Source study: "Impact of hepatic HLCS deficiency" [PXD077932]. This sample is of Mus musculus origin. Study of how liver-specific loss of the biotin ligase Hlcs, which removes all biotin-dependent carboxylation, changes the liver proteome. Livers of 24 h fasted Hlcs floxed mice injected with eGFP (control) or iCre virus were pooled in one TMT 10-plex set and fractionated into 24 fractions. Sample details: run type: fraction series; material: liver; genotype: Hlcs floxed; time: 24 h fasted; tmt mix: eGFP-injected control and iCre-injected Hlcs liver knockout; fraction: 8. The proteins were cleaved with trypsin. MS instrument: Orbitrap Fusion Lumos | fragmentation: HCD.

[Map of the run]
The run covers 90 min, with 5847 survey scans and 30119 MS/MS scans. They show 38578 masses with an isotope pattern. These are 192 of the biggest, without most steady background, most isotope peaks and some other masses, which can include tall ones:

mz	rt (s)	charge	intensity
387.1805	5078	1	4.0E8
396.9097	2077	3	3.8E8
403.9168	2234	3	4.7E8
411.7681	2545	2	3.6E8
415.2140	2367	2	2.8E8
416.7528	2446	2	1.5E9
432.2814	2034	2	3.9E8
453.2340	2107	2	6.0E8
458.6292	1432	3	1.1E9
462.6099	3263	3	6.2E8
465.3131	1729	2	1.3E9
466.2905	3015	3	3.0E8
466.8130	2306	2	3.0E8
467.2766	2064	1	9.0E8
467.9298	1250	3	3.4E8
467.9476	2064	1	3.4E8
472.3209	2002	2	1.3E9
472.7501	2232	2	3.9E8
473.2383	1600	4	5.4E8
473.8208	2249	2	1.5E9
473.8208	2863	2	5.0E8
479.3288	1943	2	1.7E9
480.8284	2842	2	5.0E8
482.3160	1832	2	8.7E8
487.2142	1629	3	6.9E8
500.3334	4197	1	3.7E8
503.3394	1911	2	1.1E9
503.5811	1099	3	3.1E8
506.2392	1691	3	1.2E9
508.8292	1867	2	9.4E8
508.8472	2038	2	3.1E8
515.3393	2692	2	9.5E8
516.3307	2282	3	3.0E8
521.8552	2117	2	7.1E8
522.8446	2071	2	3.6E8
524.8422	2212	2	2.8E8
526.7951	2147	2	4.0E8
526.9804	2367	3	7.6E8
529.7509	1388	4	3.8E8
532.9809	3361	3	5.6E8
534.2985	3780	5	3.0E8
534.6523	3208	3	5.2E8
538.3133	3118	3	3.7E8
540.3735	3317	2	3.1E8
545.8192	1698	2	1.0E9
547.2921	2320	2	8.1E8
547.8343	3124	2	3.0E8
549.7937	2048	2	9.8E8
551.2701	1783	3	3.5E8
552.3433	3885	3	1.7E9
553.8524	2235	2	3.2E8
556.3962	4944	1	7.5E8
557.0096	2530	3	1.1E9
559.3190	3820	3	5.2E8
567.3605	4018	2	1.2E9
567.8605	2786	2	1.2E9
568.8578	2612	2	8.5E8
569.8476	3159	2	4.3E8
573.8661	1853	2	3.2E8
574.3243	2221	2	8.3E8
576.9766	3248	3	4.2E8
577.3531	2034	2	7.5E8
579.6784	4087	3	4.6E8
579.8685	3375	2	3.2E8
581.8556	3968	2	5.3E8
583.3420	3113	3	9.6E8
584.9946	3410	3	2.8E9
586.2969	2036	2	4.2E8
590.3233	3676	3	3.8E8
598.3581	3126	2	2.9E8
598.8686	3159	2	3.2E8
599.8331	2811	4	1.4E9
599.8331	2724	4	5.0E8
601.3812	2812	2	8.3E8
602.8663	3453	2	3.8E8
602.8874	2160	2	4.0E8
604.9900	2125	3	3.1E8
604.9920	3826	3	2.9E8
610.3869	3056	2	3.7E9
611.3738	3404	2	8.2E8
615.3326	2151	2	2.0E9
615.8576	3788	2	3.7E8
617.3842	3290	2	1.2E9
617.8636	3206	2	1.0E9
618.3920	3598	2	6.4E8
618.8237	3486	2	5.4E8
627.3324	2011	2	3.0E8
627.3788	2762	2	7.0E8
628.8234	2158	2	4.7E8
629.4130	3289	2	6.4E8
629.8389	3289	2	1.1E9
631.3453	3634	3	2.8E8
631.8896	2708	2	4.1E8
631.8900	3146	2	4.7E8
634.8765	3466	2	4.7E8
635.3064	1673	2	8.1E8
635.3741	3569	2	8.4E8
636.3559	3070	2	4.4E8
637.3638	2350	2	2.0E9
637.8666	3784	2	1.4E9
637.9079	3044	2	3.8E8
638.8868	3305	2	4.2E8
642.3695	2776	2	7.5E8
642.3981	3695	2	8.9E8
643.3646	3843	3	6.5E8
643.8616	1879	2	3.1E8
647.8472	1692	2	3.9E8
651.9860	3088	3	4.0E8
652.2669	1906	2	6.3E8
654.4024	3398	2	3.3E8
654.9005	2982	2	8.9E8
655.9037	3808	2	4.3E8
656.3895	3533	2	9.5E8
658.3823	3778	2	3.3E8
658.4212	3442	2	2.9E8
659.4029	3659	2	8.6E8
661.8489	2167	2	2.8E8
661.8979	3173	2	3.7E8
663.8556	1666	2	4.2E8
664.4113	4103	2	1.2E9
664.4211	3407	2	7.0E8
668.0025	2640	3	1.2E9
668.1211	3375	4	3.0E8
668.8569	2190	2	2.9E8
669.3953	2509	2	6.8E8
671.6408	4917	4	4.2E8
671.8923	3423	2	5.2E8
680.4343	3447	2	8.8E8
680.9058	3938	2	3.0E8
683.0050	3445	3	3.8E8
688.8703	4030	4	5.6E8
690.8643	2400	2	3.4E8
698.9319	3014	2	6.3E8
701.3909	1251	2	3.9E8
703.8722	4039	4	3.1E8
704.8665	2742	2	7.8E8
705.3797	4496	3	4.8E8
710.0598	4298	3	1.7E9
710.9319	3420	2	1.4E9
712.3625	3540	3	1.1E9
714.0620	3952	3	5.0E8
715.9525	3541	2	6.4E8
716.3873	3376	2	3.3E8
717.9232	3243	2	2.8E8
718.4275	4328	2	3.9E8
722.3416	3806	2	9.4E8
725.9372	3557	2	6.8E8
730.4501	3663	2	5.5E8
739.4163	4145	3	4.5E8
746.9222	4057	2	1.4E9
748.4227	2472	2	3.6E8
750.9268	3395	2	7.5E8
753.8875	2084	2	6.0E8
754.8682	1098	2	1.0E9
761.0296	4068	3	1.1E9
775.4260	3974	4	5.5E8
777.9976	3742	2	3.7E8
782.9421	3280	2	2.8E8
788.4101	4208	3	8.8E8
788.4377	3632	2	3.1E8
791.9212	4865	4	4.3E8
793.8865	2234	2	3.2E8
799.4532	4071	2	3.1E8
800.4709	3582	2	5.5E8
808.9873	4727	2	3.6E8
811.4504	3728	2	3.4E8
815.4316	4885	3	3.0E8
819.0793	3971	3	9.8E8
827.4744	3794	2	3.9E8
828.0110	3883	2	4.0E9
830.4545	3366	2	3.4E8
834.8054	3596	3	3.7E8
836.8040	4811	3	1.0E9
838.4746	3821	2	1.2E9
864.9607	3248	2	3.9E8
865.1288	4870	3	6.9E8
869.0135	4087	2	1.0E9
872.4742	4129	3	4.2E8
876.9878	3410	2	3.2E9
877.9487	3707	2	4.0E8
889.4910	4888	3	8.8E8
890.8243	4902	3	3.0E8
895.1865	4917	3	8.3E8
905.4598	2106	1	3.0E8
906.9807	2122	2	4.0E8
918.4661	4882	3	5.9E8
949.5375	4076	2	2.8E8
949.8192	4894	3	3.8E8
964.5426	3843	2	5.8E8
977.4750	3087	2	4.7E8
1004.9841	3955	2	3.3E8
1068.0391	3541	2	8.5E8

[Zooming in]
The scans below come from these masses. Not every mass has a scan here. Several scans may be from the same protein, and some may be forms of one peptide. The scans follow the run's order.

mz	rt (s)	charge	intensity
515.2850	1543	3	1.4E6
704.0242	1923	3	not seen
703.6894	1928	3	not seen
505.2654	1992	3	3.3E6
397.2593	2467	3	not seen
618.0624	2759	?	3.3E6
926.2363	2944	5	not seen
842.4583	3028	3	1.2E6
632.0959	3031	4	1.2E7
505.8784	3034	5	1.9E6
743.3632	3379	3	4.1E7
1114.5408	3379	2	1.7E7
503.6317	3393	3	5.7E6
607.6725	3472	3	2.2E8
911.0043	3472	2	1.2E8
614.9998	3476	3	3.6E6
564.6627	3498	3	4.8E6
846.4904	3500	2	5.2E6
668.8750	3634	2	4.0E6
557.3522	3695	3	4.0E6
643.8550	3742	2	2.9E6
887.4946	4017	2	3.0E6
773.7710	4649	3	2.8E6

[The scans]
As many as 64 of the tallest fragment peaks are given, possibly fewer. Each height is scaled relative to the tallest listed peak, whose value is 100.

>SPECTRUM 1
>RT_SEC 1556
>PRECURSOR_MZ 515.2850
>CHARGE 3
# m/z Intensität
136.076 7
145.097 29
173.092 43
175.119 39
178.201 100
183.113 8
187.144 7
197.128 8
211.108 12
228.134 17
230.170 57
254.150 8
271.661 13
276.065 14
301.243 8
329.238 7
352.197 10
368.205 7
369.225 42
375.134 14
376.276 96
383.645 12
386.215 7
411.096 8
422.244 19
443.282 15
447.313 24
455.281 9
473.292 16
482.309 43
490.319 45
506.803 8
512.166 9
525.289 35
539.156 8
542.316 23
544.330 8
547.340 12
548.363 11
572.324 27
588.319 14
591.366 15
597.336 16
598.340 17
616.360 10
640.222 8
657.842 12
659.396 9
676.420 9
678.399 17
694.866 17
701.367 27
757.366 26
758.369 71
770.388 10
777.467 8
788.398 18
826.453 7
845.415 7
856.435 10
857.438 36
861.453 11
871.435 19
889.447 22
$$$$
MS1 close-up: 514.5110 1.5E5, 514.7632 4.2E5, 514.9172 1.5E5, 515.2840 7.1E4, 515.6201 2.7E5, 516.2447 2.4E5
Assignments:
- 175.12: y1 +R
- 542.32: y4 +PNR
- 271.66: y4++
- 422.24: y7++ +STI
- 329.24: b1 +[+229.1629]-V
- 443.28: b2 +N
- 572.32: b3 +E
- 701.37: b4 +E
- 788.40: b5 +S
- 889.45: b6 +T
- 525.29: y4-NH3
- 826.45: y7-NH3
- 770.39: b5-H2O
- 871.44: b6-H2O
- 301.24: a1
- 544.33: a3
- 861.45: a6
- 368.21: internal-PNR
- 230.17: intact tag
Match: [+229.1629]-VNEESTIPNRR - high
Protein: Polymeric immunoglobulin receptor (Pigr, O70570)

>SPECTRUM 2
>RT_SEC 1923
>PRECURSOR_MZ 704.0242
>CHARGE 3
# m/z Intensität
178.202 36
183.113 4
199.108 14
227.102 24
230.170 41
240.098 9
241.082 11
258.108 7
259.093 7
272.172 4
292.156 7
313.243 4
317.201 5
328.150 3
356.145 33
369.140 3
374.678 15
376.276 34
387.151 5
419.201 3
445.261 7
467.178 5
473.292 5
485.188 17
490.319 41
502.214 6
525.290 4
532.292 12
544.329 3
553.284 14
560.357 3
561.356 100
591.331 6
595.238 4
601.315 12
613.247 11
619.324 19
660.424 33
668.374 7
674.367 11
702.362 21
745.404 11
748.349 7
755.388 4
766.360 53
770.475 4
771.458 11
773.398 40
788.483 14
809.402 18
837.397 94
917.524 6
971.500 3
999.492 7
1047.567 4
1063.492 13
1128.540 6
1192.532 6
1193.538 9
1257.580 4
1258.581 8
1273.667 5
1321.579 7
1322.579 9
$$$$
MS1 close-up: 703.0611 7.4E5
Assignments:
- 376.28: y1 +K[+229.1629]
- 490.32: y2 +N
- 561.36: y3 +A
- 660.42: y4 +V
- 788.48: y5 +Q
- 917.52: y6 +E
- 317.20: b1 +[+229.1629]-S
- 445.26: b2 +Q
- 532.29: b3 +S
- 619.32: b4 +S
- 766.36: b5 +M[+15.9949]
- 837.40: b6 +A
- 1063.49: b8 +PE
- 1192.53: b9 +E
- 1321.58: b10 +E
- 473.29: y2-NH3
- 544.33: y3-NH3
- 771.46: y5-NH3
- 601.32: b4-H2O
- 702.36: b5-CH4SO
- 748.35: b5-H2O
- 773.40: b6-CH4SO
- 999.49: b8-CH4SO
- 1128.54: b9-CH4SO
- 1257.58: b10-CH4SO
- 591.33: a4
- 809.40: a6
- 199.11: internal-PE-CO
- 227.10: internal-PE
- 240.10: internal-EQ-H2O
- 241.08: internal-EE-H2O
- 258.11: internal-EQ
- 259.09: internal-EE
- 356.15: internal-PEE
- 369.14: internal-EEQ-H2O
- 387.15: internal-EEQ
- 485.19: internal-PEEE
- 613.25: internal-PEEEQ
- 230.17: intact tag
- 1193.54: b9 M+1
- 1258.58: b10-CH4SO M+1
- 1322.58: b10 M+1
Match: [+229.1629]-SQSSM[+15.9949]APEEEQVANK[+229.1629] selected as M+1 - high
Protein: SWI/SNF-related matrix-associated actin-dependent regulator of chromatin subfamily E member 1 (Smarce1, O54941)

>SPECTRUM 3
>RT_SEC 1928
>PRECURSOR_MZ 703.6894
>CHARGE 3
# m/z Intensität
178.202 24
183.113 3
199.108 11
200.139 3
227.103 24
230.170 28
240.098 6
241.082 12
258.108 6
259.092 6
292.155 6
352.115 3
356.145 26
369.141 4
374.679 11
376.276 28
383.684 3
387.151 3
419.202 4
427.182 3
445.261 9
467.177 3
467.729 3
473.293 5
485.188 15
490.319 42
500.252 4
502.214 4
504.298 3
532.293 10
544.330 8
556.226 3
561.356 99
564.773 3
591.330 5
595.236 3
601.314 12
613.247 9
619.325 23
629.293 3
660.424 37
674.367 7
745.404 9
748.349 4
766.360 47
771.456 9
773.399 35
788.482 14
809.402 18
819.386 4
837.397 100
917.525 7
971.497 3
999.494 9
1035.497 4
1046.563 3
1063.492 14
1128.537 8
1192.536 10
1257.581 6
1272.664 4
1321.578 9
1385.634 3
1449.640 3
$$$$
Assignments:
- 376.28: y1 +K[+229.1629]
- 490.32: y2 +N
- 561.36: y3 +A
- 660.42: y4 +V
- 788.48: y5 +Q
- 917.53: y6 +E
- 1046.56: y7 +E
- 1272.66: y9 +PE
- 445.26: b2 +[+229.1629]-SQ
- 532.29: b3 +S
- 619.33: b4 +S
- 766.36: b5 +M[+15.9949]
- 837.40: b6 +A
- 1063.49: b8 +PE
- 1192.54: b9 +E
- 1321.58: b10 +E
- 1449.64: b11 +Q
- 473.29: y2-NH3
- 544.33: y3-NH3
- 771.46: y5-NH3
- 601.31: b4-H2O
- 748.35: b5-H2O
- 773.40: b6-CH4SO
- 819.39: b6-H2O
- 999.49: b8-CH4SO
- 1128.54: b9-CH4SO
- 1257.58: b10-CH4SO
- 1385.63: b11-CH4SO
- 504.30: a3
- 591.33: a4
- 809.40: a6
- 1035.50: a8
- 199.11: internal-PE-CO
- 227.10: internal-PE
- 240.10: internal-EQ-H2O
- 241.08: internal-EE-H2O
- 258.11: internal-EQ
- 259.09: internal-EE
- 356.15: internal-PEE
- 369.14: internal-EEQ-H2O
- 387.15: internal-EEQ
- 427.18: internal-APEE
- 485.19: internal-PEEE
- 613.25: internal-PEEEQ
- 230.17: intact tag
Match: [+229.1629]-SQSSM[+15.9949]APEEEQVANK[+229.1629] - high
Protein: SWI/SNF-related matrix-associated actin-dependent regulator of chromatin subfamily E member 1 (Smarce1, O54941)

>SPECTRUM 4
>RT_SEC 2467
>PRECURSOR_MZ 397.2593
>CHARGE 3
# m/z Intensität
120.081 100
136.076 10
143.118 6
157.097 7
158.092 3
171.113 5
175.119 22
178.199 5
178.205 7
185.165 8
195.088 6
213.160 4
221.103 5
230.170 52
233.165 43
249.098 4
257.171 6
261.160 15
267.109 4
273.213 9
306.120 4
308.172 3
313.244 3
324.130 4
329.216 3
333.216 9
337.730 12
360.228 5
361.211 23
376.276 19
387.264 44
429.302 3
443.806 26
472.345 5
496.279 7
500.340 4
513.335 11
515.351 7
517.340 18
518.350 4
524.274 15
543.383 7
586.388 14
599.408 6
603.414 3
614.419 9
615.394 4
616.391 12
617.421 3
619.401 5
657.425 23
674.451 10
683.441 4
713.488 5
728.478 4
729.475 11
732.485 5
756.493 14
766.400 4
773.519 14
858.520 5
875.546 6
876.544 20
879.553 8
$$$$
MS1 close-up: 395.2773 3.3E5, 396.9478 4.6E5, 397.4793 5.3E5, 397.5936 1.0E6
Assignments:
- 175.12: y1 +R
- 603.41: y3 +AK[+229.1629]
- 674.45: y4 +A
- 337.73: y4++
- 773.52: y5 +V
- 387.26: y5++
- 443.81: y6++ +I
- 517.34: y7++ +F
- 157.10: b2 +GV
- 158.09: y1-NH3
- 515.35: y2-NH3
- 586.39: y3-NH3
- 657.43: y4-NH3
- 329.22: y4-NH3++
- 756.49: y5-NH3
- 143.12: internal-VA-CO
- 171.11: internal-VA
- 185.17: internal-IV-CO
- 213.16: internal-IV
- 233.17: internal-FI-CO
- 261.16: internal-FI
- 360.23: internal-VFI
- 429.30: internal-AK[+229.1629]
- 500.34: internal-AAK[+229.1629]
- 599.41: internal-VAAK[+229.1629]
- 120.08: imm F
- 230.17: intact tag
Match: GVFIVAAK[+229.1629]R - high
Protein: 3-ketoacyl-CoA thiolase, mitochondrial (Acaa2, Q8BWT1)

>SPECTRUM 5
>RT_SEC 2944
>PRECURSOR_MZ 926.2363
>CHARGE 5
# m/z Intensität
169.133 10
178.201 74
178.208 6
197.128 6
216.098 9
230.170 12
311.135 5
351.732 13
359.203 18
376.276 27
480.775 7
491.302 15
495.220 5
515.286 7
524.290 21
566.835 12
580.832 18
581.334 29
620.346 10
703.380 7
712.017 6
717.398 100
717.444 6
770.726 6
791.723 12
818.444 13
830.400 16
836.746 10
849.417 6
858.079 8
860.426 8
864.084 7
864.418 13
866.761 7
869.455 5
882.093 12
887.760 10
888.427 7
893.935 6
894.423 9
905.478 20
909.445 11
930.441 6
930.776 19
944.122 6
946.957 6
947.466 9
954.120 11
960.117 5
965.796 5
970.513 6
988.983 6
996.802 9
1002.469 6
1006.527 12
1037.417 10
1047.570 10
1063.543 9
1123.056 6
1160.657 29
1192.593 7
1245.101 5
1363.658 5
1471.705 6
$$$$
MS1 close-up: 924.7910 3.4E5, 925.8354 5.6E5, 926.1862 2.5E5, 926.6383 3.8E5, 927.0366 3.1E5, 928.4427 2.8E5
Assignments:
- 376.28: y1 +K[+229.1629]
- 491.30: y2 +D
- 620.35: y3 +E
- 717.40: y4 +P
- 359.20: y4++
- 818.44: y5 +T
- 905.48: y6 +S
- 1006.53: y7 +T
- 1063.54: y8 +G
- 1192.59: y9 +E
- 351.73: b2++ +[+229.1629]-K[+229.1629]D
- 480.78: b4++ +EE
- 1047.57: b5 +S
- 524.29: b5++
- 1160.66: b6 +I
- 580.83: b6++
- 946.96: b12++
- 791.72: b16+++
- 930.44: b20+++
- 515.29: b5-H2O++
- 988.98: b13-NH3++
- 216.10: internal-SQ
- 495.22: internal-HLED
- 230.17: intact tag
- 581.33: b6++ M+1
- 930.78: b20+++ M+1
- 947.47: b12++ M+1
Match: [+229.1629]-K[+229.1629]DEESIPM[+15.9949]ETEETHLEDTAESQQNGEEGTSTPEDK[+229.1629] selected as M+3 - medium or [+229.1629]-K[+229.1629]DEESIPM[+15.9949]ETEETHLEDTAESQQN[+0.9840]GEEGTSTPEDK[+229.1629] selected as M+2 - very low
The 1 Da shift has two readings: isotope or deamidation.
Protein: SWI/SNF-related matrix-associated actin-dependent regulator of chromatin subfamily E member 1 (Smarce1, O54941)

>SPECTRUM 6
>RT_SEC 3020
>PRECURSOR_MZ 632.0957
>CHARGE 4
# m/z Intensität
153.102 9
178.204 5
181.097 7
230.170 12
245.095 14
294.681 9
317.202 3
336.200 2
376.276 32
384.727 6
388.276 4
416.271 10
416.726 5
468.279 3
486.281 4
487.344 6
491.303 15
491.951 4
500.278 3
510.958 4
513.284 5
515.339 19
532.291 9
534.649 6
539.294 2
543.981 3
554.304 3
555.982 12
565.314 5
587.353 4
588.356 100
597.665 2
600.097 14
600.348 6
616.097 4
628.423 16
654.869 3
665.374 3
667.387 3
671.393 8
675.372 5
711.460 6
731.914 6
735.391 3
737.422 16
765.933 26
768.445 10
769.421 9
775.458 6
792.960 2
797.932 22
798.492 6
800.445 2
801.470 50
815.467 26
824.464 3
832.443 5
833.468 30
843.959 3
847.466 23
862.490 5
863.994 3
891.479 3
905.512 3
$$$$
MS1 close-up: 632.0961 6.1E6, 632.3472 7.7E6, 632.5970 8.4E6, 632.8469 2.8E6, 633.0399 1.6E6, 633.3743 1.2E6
Assignments:
- 376.28: y1 +K[+229.1629]
- 491.30: y2 +D
- 588.36: y3 +P
- 294.68: y3++
- 735.39: y4 +M[+15.9949]
- 832.44: y5 +P
- 416.73: y5++
- 317.20: b1 +[+229.1629]-S
- 416.27: b2 +V
- 515.34: b3 +V
- 628.42: b4 +L
- 775.46: b5 +M[+15.9949]
- 862.49: b6 +S
- 500.28: b7++ +H
- 769.42: b12++
- 513.28: b12+++
- 797.93: b13++ +G
- 532.29: b13+++
- 847.47: b14++ +V
- 565.31: b14+++
- 597.67: b15+++ +P
- 671.39: y4-CH4SO
- 768.45: y5-CH4SO
- 384.73: y5-CH4SO++
- 711.46: b5-CH4SO
- 798.49: b6-CH4SO
- 654.87: b10-NH3++
- 388.28: a2
- 487.34: a3
- 616.10: precursor-CH4SO++++
- 245.10: internal-PM[+15.9949]
- 230.17: intact tag
Match: [+229.1629]-SVVLM[+15.9949]SHLGRPDGVPM[+15.9949]PDK[+229.1629] - high
Protein: Phosphoglycerate kinase 1 (Pgk1, P09411)

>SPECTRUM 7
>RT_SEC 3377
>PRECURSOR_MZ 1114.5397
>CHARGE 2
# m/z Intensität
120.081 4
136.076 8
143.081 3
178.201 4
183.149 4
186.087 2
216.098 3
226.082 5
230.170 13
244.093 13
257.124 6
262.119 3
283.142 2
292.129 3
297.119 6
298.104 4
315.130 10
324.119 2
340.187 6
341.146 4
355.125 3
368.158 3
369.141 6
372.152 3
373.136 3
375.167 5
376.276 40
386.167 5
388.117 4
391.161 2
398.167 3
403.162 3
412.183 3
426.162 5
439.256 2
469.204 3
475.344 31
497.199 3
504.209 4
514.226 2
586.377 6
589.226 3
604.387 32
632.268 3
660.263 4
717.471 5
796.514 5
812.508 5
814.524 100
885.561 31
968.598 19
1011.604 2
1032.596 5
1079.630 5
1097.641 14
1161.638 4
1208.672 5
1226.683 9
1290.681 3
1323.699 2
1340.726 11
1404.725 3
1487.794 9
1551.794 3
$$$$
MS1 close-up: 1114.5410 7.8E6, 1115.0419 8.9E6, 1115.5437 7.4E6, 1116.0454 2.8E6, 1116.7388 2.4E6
Assignments:
- 376.28: y1 +K[+229.1629]
- 475.34: y2 +V
- 604.39: y3 +E
- 717.47: y4 +I
- 814.52: y5 +P
- 885.56: y6 +A
- 1032.60: y7 +M[+15.9949]
- 1161.64: y8 +E
- 1290.68: y9 +E
- 1404.73: y10 +N
- 1551.79: y11 +F
- 143.08: b2 +AA
- 257.12: b3 +N
- 386.17: b4 +E
- 514.23: b6 +AG
- 586.38: y3-H2O
- 796.51: y5-H2O
- 968.60: y7-CH4SO
- 1097.64: y8-CH4SO
- 1226.68: y9-CH4SO
- 1340.73: y10-CH4SO
- 1487.79: y11-CH4SO
- 368.16: b4-H2O
- 369.14: b4-NH3
- 497.20: b6-NH3
- 660.26: b7-NH3
- 186.09: internal-AN
- 216.10: internal-NE-CO
- 226.08: internal-NE-H2O
- 244.09: internal-NE
- 262.12: internal-FN
- 292.13: internal-AGY
- 297.12: internal-ANE-H2O
- 315.13: internal-ANE
- 340.19: internal-PIE
- 355.13: internal-NEE-H2O
- 372.15: internal-NEAG
- 373.14: internal-NEE
- 391.16: internal-FNE
- 439.26: internal-PIEV
- 120.08: imm F
- 136.08: imm Y
- 230.17: intact tag
Match: AANEAGYFNEEM[+15.9949]APIEVK[+229.1629] - high
Protein: 3-ketoacyl-CoA thiolase, mitochondrial (Acaa2, Q8BWT1)

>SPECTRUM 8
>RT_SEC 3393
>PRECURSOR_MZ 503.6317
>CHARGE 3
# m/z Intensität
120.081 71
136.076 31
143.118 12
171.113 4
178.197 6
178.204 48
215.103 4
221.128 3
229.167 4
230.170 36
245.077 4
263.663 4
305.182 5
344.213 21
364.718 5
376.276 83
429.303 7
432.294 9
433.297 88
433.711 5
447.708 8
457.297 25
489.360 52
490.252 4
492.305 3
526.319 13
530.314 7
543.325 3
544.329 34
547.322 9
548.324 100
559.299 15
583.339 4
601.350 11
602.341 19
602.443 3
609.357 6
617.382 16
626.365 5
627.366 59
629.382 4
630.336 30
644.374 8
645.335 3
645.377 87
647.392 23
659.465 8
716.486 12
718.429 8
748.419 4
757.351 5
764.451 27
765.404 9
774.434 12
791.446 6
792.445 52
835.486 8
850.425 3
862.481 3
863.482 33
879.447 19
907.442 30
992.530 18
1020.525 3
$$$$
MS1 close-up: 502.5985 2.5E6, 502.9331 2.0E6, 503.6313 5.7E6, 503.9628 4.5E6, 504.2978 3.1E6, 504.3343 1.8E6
Assignments:
- 376.28: y1 +K[+229.1629]
- 489.36: y2 +L
- 602.44: y3 +L
- 659.47: y4 +G
- 716.49: y5 +G
- 626.37: y10++
- 559.30: b5
- 630.34: b6 +A
- 850.43: b8 +YG
- 907.44: b9 +G
- 1020.53: b10 +L
- 602.34: a6
- 879.45: a9
- 992.53: a10
- 120.08: imm F
- 136.08: imm Y
- 230.17: intact tag
Match: RTPFGAYGGLLK[+229.1629] - high
Protein: 3-ketoacyl-CoA thiolase, mitochondrial (Acaa2, Q8BWT1)

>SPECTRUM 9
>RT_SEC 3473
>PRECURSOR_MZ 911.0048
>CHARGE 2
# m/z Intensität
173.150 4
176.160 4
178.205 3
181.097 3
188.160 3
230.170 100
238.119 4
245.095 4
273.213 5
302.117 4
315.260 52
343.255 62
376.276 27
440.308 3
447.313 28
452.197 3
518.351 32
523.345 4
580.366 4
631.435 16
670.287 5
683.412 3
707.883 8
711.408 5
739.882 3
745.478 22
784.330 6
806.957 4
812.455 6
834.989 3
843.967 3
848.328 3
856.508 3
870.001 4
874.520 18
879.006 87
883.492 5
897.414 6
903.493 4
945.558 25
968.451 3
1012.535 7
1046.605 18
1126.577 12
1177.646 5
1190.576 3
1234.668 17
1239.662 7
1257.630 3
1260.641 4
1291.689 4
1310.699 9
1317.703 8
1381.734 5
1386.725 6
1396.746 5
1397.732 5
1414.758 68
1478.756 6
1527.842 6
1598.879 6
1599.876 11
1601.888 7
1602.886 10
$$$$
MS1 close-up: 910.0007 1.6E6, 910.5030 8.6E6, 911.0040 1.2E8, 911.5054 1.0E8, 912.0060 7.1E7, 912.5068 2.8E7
Assignments:
- 376.28: y1 +K[+229.1629]
- 447.31: y2 +A
- 518.35: y3 +A
- 631.44: y4 +L
- 745.48: y5 +N
- 874.52: y6 +E
- 945.56: y7 +A
- 1046.61: y8 +T
- 1177.65: y9 +M
- 1234.67: y10 +G
- 1478.76: y12 +PM[+15.9949]
- 739.88: y12++
- 343.26: b1 +[+229.1629]-L
- 440.31: b2 +P
- 1190.58: b9
- 856.51: y6-H2O
- 1317.70: y11-CH4SO
- 1414.76: y12-CH4SO
- 707.88: y12-CH4SO++
- 523.35: b3-CH4SO
- 580.37: b4-CH4SO
- 711.41: b5-CH4SO
- 812.46: b6-CH4SO
- 883.49: b7-CH4SO
- 1012.54: b8-CH4SO
- 1126.58: b9-CH4SO
- 1239.66: b10-CH4SO
- 1310.70: b11-CH4SO
- 1381.73: b12-CH4SO
- 315.26: a1
- 879.01: precursor-CH4SO++
- 245.10: internal-PM[+15.9949]
- 302.12: internal-PM[+15.9949]G
- 230.17: intact tag
Match: [+229.1629]-LPM[+15.9949]GMTAENLAAK[+229.1629] - high
Protein: 3-ketoacyl-CoA thiolase, mitochondrial (Acaa2, Q8BWT1)

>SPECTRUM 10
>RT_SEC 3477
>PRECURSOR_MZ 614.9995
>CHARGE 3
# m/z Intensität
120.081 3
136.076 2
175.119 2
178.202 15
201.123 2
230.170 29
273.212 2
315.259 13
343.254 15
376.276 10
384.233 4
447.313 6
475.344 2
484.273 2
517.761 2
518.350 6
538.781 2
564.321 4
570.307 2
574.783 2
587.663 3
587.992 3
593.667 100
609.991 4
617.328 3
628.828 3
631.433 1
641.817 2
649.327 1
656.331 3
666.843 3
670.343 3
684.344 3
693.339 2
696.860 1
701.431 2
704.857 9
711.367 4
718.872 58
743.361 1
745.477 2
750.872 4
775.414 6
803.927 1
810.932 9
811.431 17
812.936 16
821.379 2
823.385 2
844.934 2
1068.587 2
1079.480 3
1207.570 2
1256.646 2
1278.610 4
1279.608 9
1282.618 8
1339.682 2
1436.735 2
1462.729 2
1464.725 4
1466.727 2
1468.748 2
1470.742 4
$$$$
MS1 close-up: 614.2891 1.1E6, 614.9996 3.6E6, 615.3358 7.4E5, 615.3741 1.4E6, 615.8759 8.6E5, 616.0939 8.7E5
Relative to scan 9, this peptide measures about 21.98 Da heavier. Recurring here: scan 9's b1, y1, y2, y3, y4 and y5. Shifted by that mass, divided by the ion's charge: that scan's y8 to 1068.59, y10 to 1256.65, y12++ to 750.87.
Assignments:
- 376.28: y1 +K[+229.1629]
- 447.31: y2 +A
- 518.35: y3 +A
- 631.43: y4 +L
- 745.48: y5 +N
- 484.27: y7++ +AE[+21.9819]
- 1068.59: y8 +T
- 1256.65: y10 +GM
- 628.83: y10++
- 750.87: y12++ +PM[+15.9949]
- 343.25: b1 +[+229.1629]-L
- 1339.68: y11-CH4SO
- 693.34: y11-H2O++
- 1436.74: y12-CH4SO
- 718.87: y12-CH4SO++
- 315.26: a1
- 593.67: precursor-CH4SO+++
- 230.17: intact tag
Match: [+229.1629]-LPM[+15.9949]GMTAENLAAK[+229.1629] with a sodium ion in place of a proton (+21.982 Da); the site is not settled - fairly high
Protein: 3-ketoacyl-CoA thiolase, mitochondrial (Acaa2, Q8BWT1)

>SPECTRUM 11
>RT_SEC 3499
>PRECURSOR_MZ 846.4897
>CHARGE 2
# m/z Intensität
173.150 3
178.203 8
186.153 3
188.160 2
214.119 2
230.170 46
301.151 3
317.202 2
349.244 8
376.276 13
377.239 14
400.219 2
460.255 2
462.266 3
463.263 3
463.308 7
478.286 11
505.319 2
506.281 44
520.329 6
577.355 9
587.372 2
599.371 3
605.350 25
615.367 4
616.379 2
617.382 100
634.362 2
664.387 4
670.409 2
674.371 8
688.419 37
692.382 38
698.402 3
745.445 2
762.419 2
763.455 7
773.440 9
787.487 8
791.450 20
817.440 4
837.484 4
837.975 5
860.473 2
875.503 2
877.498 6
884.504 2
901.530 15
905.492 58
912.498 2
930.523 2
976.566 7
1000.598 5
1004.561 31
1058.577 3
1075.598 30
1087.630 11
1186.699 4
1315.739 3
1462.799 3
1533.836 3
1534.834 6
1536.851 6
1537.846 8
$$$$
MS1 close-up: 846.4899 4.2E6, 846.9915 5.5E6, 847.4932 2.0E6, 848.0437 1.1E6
Assignments:
- 376.28: y1 +K[+229.1629]
- 463.31: y2 +S
- 520.33: y3 +G
- 617.38: y4 +P
- 688.42: y5 +A
- 787.49: y6 +V
- 901.53: y7 +N
- 1000.60: y8 +V
- 1087.63: y9 +S
- 1186.70: y10 +V
- 1315.74: y11 +E
- 377.24: b1 +[+229.1629]-F
- 506.28: b2 +E
- 605.35: b3 +V
- 692.38: b4 +S
- 791.45: b5 +V
- 905.49: b6 +N
- 1004.56: b7 +V
- 1075.60: b8 +A
- 599.37: y4-H2O
- 670.41: y5-H2O
- 884.50: y7-NH3
- 674.37: b4-H2O
- 773.44: b5-H2O
- 1058.58: b8-NH3
- 349.24: a1
- 478.29: a2
- 577.36: a3
- 664.39: a4
- 763.46: a5
- 877.50: a6
- 976.57: a7
- 837.48: precursor-H2O++
- 837.98: precursor-NH3++
- 214.12: internal-VN
- 301.15: internal-SVN
- 400.22: internal-VSVN
- 230.17: intact tag
Match: [+229.1629]-FEVSVNVAPGSK[+229.1629] - high
Protein: Inter alpha-trypsin inhibitor, heavy chain 4 (Itih4, A6X935)

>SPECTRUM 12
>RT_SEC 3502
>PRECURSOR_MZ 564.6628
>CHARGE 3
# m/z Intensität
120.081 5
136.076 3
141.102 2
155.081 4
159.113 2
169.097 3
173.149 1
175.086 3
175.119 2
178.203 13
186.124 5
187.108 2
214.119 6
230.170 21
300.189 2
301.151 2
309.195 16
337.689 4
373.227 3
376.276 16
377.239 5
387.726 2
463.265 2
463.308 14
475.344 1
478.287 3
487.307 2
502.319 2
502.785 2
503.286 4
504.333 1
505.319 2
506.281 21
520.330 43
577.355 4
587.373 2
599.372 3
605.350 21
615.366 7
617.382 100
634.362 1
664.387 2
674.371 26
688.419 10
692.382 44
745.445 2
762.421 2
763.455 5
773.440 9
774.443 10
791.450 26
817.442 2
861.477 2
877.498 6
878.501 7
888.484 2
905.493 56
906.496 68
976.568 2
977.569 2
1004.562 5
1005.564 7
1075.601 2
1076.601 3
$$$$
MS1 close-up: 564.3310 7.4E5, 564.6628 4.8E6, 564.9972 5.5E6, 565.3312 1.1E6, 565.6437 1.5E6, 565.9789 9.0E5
The same neutral mass as scan 11, in a different charge state and at about the same time. The peaks in common include that scan's b6, b7, b8, y1, y2, y3, y4 and y5.
Assignments:
- 376.28: y1 +K[+229.1629]
- 463.31: y2 +S
- 520.33: y3 +G
- 617.38: y4 +P
- 309.20: y4++
- 688.42: y5 +A
- 377.24: b1 +[+229.1629]-F
- 506.28: b2 +E
- 605.35: b3 +V
- 692.38: b4 +S
- 791.45: b5 +V
- 905.49: b6 +N
- 1004.56: b7 +V
- 1075.60: b8 +A
- 502.32: y3-H2O
- 599.37: y4-H2O
- 300.19: y4-H2O++
- 674.37: b4-H2O
- 773.44: b5-H2O
- 478.29: a2
- 577.36: a3
- 664.39: a4
- 763.46: a5
- 877.50: a6
- 976.57: a7
- 141.10: internal-AP-CO
- 155.08: internal-PG
- 159.11: internal-VS-CO
- 169.10: internal-AP
- 186.12: internal-VN-CO
- 187.11: internal-VS
- 214.12: internal-VN
- 301.15: internal-SVN
- 120.08: imm F
- 230.17: intact tag
- 878.50: a6 M+1
- 977.57: a7 M+1
- 1076.60: b8 M+1
Match: [+229.1629]-FEVSVNVAPGSK[+229.1629] - high
Protein: Inter alpha-trypsin inhibitor, heavy chain 4 (Itih4, A6X935)

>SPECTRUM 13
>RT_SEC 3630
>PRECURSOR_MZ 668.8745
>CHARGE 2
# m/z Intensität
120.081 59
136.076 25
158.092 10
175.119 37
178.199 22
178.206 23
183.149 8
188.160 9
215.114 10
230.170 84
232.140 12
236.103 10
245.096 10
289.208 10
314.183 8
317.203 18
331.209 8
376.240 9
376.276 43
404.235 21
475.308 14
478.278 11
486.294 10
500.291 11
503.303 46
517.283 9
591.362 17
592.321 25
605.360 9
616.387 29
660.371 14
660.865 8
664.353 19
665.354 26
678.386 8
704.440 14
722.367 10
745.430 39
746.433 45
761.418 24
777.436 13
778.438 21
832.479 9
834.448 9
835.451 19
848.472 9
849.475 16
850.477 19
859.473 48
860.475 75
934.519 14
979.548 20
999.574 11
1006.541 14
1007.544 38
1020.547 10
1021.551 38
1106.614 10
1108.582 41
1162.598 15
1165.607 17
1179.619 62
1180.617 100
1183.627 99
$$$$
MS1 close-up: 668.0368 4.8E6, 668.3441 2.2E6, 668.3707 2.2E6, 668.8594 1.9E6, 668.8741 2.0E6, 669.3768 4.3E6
Assignments:
- 175.12: y1 +R
- 232.14: y2 +G
- 331.21: y3 +V
- 478.28: y4 +F
- 592.32: y5 +N
- 834.45: y7 +LE
- 1020.55: y9 +SV
- 317.20: b1 +[+229.1629]-S
- 404.24: b2 +S
- 503.30: b3 +V
- 616.39: b4 +L
- 745.43: b5 +E
- 859.47: b6 +N
- 1006.54: b7 +F
- 158.09: y1-NH3
- 215.11: y2-NH3
- 314.18: y3-NH3
- 289.21: a1
- 376.24: a2
- 475.31: a3
- 120.08: imm F
- 230.17: intact tag
Match: [+229.1629]-SSVLENFVGR - high
Protein: Dynamin-2 (Dnm2, P39054) (or a close relative)

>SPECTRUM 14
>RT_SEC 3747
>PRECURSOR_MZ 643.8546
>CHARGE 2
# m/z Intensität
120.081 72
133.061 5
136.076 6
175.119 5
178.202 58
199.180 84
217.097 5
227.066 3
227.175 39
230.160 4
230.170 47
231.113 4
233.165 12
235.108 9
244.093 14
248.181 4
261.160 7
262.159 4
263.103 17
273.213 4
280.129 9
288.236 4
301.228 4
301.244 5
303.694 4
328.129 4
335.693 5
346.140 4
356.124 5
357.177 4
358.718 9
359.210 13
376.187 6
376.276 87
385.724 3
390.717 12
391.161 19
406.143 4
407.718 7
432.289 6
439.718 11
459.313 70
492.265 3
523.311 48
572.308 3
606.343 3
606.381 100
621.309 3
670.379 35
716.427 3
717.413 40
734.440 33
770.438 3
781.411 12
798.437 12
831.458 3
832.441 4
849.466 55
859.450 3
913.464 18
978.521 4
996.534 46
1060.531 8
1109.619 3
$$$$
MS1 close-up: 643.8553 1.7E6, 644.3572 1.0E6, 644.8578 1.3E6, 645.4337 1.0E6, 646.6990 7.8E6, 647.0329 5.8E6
Assignments:
- 376.28: y1 +K[+229.1629]
- 523.31: y2 +M[+15.9949]
- 670.38: y3 +F
- 798.44: y4 +Q
- 913.46: y5 +D
- 1060.53: y6 +F
- 227.18: b2 +LL
- 459.31: y2-CH4SO
- 606.38: y3-CH4SO
- 734.44: y4-CH4SO
- 781.41: y4-NH3
- 849.47: y5-CH4SO
- 996.53: y6-CH4SO
- 1109.62: y7-CH4SO
- 199.18: a2
- 376.19: internal-LFD
- 391.16: internal-FDQ
- 120.08: imm F
- 230.17: intact tag
Match: LLFDQFM[+15.9949]K[+229.1629] - high
Protein: Acyl-coenzyme A thioesterase THEM4 (Them4, Q3UUI3)

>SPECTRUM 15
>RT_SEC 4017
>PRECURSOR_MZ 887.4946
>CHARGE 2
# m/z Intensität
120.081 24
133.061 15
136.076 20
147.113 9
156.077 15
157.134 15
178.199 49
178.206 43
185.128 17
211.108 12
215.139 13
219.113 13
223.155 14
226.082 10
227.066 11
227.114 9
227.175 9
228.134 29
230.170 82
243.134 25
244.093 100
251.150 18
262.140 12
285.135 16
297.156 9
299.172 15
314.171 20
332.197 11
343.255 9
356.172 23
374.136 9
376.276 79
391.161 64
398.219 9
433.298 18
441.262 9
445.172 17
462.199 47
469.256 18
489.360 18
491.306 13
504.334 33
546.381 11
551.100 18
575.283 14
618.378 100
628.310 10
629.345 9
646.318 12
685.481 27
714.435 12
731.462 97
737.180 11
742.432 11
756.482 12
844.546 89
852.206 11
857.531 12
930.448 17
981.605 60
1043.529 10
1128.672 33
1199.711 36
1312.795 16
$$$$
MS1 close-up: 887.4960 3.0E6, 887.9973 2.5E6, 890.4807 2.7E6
Assignments:
- 376.28: y1 +K[+229.1629]
- 504.33: y2 +Q
- 618.38: y3 +N
- 731.46: y4 +I
- 844.55: y5 +L
- 981.61: y6 +H
- 491.31: y6++
- 1128.67: y7 +F
- 1199.71: y8 +A
- 1312.80: y9 +L
- 244.09: b2 +DQ
- 391.16: b3 +F
- 462.20: b4 +A
- 575.28: b5 +L
- 646.32: b6 +A
- 930.45: b8 +FH
- 1043.53: b9 +L
- 714.44: y4-NH3
- 226.08: b2-H2O
- 227.07: b2-NH3
- 374.14: b3-NH3
- 445.17: b4-NH3
- 628.31: b6-H2O
- 157.13: internal-AL-CO
- 185.13: internal-AL
- 219.11: internal-FA
- 223.16: internal-HL-CO
- 227.18: internal-LI
- 228.13: internal-IN
- 251.15: internal-HL
- 285.14: internal-FH
- 332.20: internal-FAL
- 356.17: internal-AFH
- 398.22: internal-FHL
- 469.26: internal-LAFH
- 120.08: imm F
- 230.17: intact tag
Match: DQFALAFHLINQK[+229.1629] - high
Protein: Epidermal growth factor receptor substrate 15 (Eps15, P42567)

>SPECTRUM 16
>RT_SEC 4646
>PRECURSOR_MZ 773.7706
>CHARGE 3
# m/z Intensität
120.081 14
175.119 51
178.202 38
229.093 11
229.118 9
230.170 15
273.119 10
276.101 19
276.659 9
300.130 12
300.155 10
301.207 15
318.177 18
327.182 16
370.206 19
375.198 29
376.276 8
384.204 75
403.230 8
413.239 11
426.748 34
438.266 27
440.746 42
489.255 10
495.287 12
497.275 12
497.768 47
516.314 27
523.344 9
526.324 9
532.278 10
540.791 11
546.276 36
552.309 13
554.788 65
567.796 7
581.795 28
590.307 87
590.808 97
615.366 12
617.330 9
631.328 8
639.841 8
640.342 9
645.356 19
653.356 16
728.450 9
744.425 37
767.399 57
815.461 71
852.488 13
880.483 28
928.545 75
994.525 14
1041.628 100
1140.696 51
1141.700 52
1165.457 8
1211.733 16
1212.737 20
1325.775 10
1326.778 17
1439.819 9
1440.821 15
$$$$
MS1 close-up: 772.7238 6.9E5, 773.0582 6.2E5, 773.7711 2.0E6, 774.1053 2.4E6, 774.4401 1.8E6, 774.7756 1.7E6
Assignments:
- 175.12: y1 +R
- 403.23: y3 +LD
- 516.31: y4 +L
- 645.36: y5 +E
- 744.43: y6 +V
- 815.46: y7 +A
- 928.55: y8 +L
- 1041.63: y9 +L
- 1140.70: y10 +V
- 1211.73: y11 +A
- 1325.78: y12 +N
- 1439.82: y13 +N
- 301.21: b1 +[+229.1629]-A
- 438.27: b2 +H
- 495.29: b3 +G
- 552.31: b4 +G
- 276.66: b4++
- 653.36: b5 +T
- 327.18: b5++
- 767.40: b6 +N
- 384.20: b6++
- 880.48: b7 +I
- 440.75: b7++
- 994.53: b8 +N
- 497.77: b8++
- 554.79: b9++ +N
- 590.31: b10++ +A
- 639.84: b11++ +V
- 273.12: y2-NH3
- 318.18: b5-H2O++
- 375.20: b6-H2O++
- 489.26: b8-NH3++
- 546.28: b9-NH3++
- 581.80: b10-NH3++
- 631.33: b11-NH3++
- 852.49: a7
- 229.09: internal-NN
- 229.12: internal-VE
- 300.13: internal-NNA
- 300.16: internal-AVE
- 413.24: internal-LAVE
- 230.17: intact tag
- 590.81: b10++ M+1
- 640.34: b11++ M+1
- 1141.70: y10 M+1
- 1212.74: y11 M+1
- 1440.82: y13 M+1
Match: [+229.1629]-AHGGTNINNAVLLAVELLDR - high
Protein: Inter alpha-trypsin inhibitor, heavy chain 4 (Itih4, A6X935)

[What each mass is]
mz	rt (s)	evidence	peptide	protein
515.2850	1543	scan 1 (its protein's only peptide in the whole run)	[+229.1629]-VNEESTIPNRR	Pigr (rests on one peptide)
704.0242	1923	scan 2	[+229.1629]-SQSSM[+15.9949]APEEEQVANK[+229.1629] selected as M+1	Smarce1
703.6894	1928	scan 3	[+229.1629]-SQSSM[+15.9949]APEEEQVANK[+229.1629]	Smarce1
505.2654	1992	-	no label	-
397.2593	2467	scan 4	GVFIVAAK[+229.1629]R	Acaa2
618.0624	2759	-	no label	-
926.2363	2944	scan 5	[+229.1629]-K[+229.1629]DEESIPM[+15.9949]ETEETHLEDTAESQQNGEEGTSTPEDK[+229.1629] selected as M+3 (uncertain)	Smarce1
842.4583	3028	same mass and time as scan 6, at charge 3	[+229.1629]-SVVLM[+15.9949]SHLGRPDGVPM[+15.9949]PDK[+229.1629]	Pgk1
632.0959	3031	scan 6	[+229.1629]-SVVLM[+15.9949]SHLGRPDGVPM[+15.9949]PDK[+229.1629]	Pgk1
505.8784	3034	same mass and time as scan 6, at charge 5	[+229.1629]-SVVLM[+15.9949]SHLGRPDGVPM[+15.9949]PDK[+229.1629]	Pgk1
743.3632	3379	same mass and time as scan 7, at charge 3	AANEAGYFNEEM[+15.9949]APIEVK[+229.1629]	Acaa2
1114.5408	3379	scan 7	AANEAGYFNEEM[+15.9949]APIEVK[+229.1629]	Acaa2
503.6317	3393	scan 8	RTPFGAYGGLLK[+229.1629]	Acaa2
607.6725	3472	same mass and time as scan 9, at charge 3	[+229.1629]-LPM[+15.9949]GMTAENLAAK[+229.1629]	Acaa2
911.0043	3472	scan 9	[+229.1629]-LPM[+15.9949]GMTAENLAAK[+229.1629]	Acaa2
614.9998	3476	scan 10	[+229.1629]-LPM[+15.9949]GMTAENLAAK[+229.1629] plus a sodium ion in place of a proton (+21.982 Da), site not determined	Acaa2
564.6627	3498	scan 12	[+229.1629]-FEVSVNVAPGSK[+229.1629]	Itih4
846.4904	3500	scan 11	[+229.1629]-FEVSVNVAPGSK[+229.1629]	Itih4
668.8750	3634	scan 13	[+229.1629]-SSVLENFVGR	Dnm2 (or a close relative)
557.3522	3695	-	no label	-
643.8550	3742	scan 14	LLFDQFM[+15.9949]K[+229.1629]	Them4
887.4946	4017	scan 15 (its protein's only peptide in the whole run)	DQFALAFHLINQK[+229.1629]	Eps15 (rests on one peptide)
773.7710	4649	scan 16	[+229.1629]-AHGGTNINNAVLLAVELLDR	Itih4

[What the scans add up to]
- Scans 2, 3 and 5: 2 peptides of SWI/SNF-related matrix-associated actin-dependent regulator of chromatin subfamily E member 1 (Smarce1, O54941). These scans cover residues 314-328 and 333-367 of its 411 residues.
- Scans 4, 7, 8, 9 and 10: 4 peptides of 3-ketoacyl-CoA thiolase, mitochondrial (Acaa2, Q8BWT1). These scans cover residues 6-25, 159-171 and 192-209 of its 397 residues.
- Scans 11, 12 and 16: 2 peptides of Inter alpha-trypsin inhibitor, heavy chain 4 (Itih4, A6X935). These scans cover residues 128-139 and 346-365 of its 942 residues.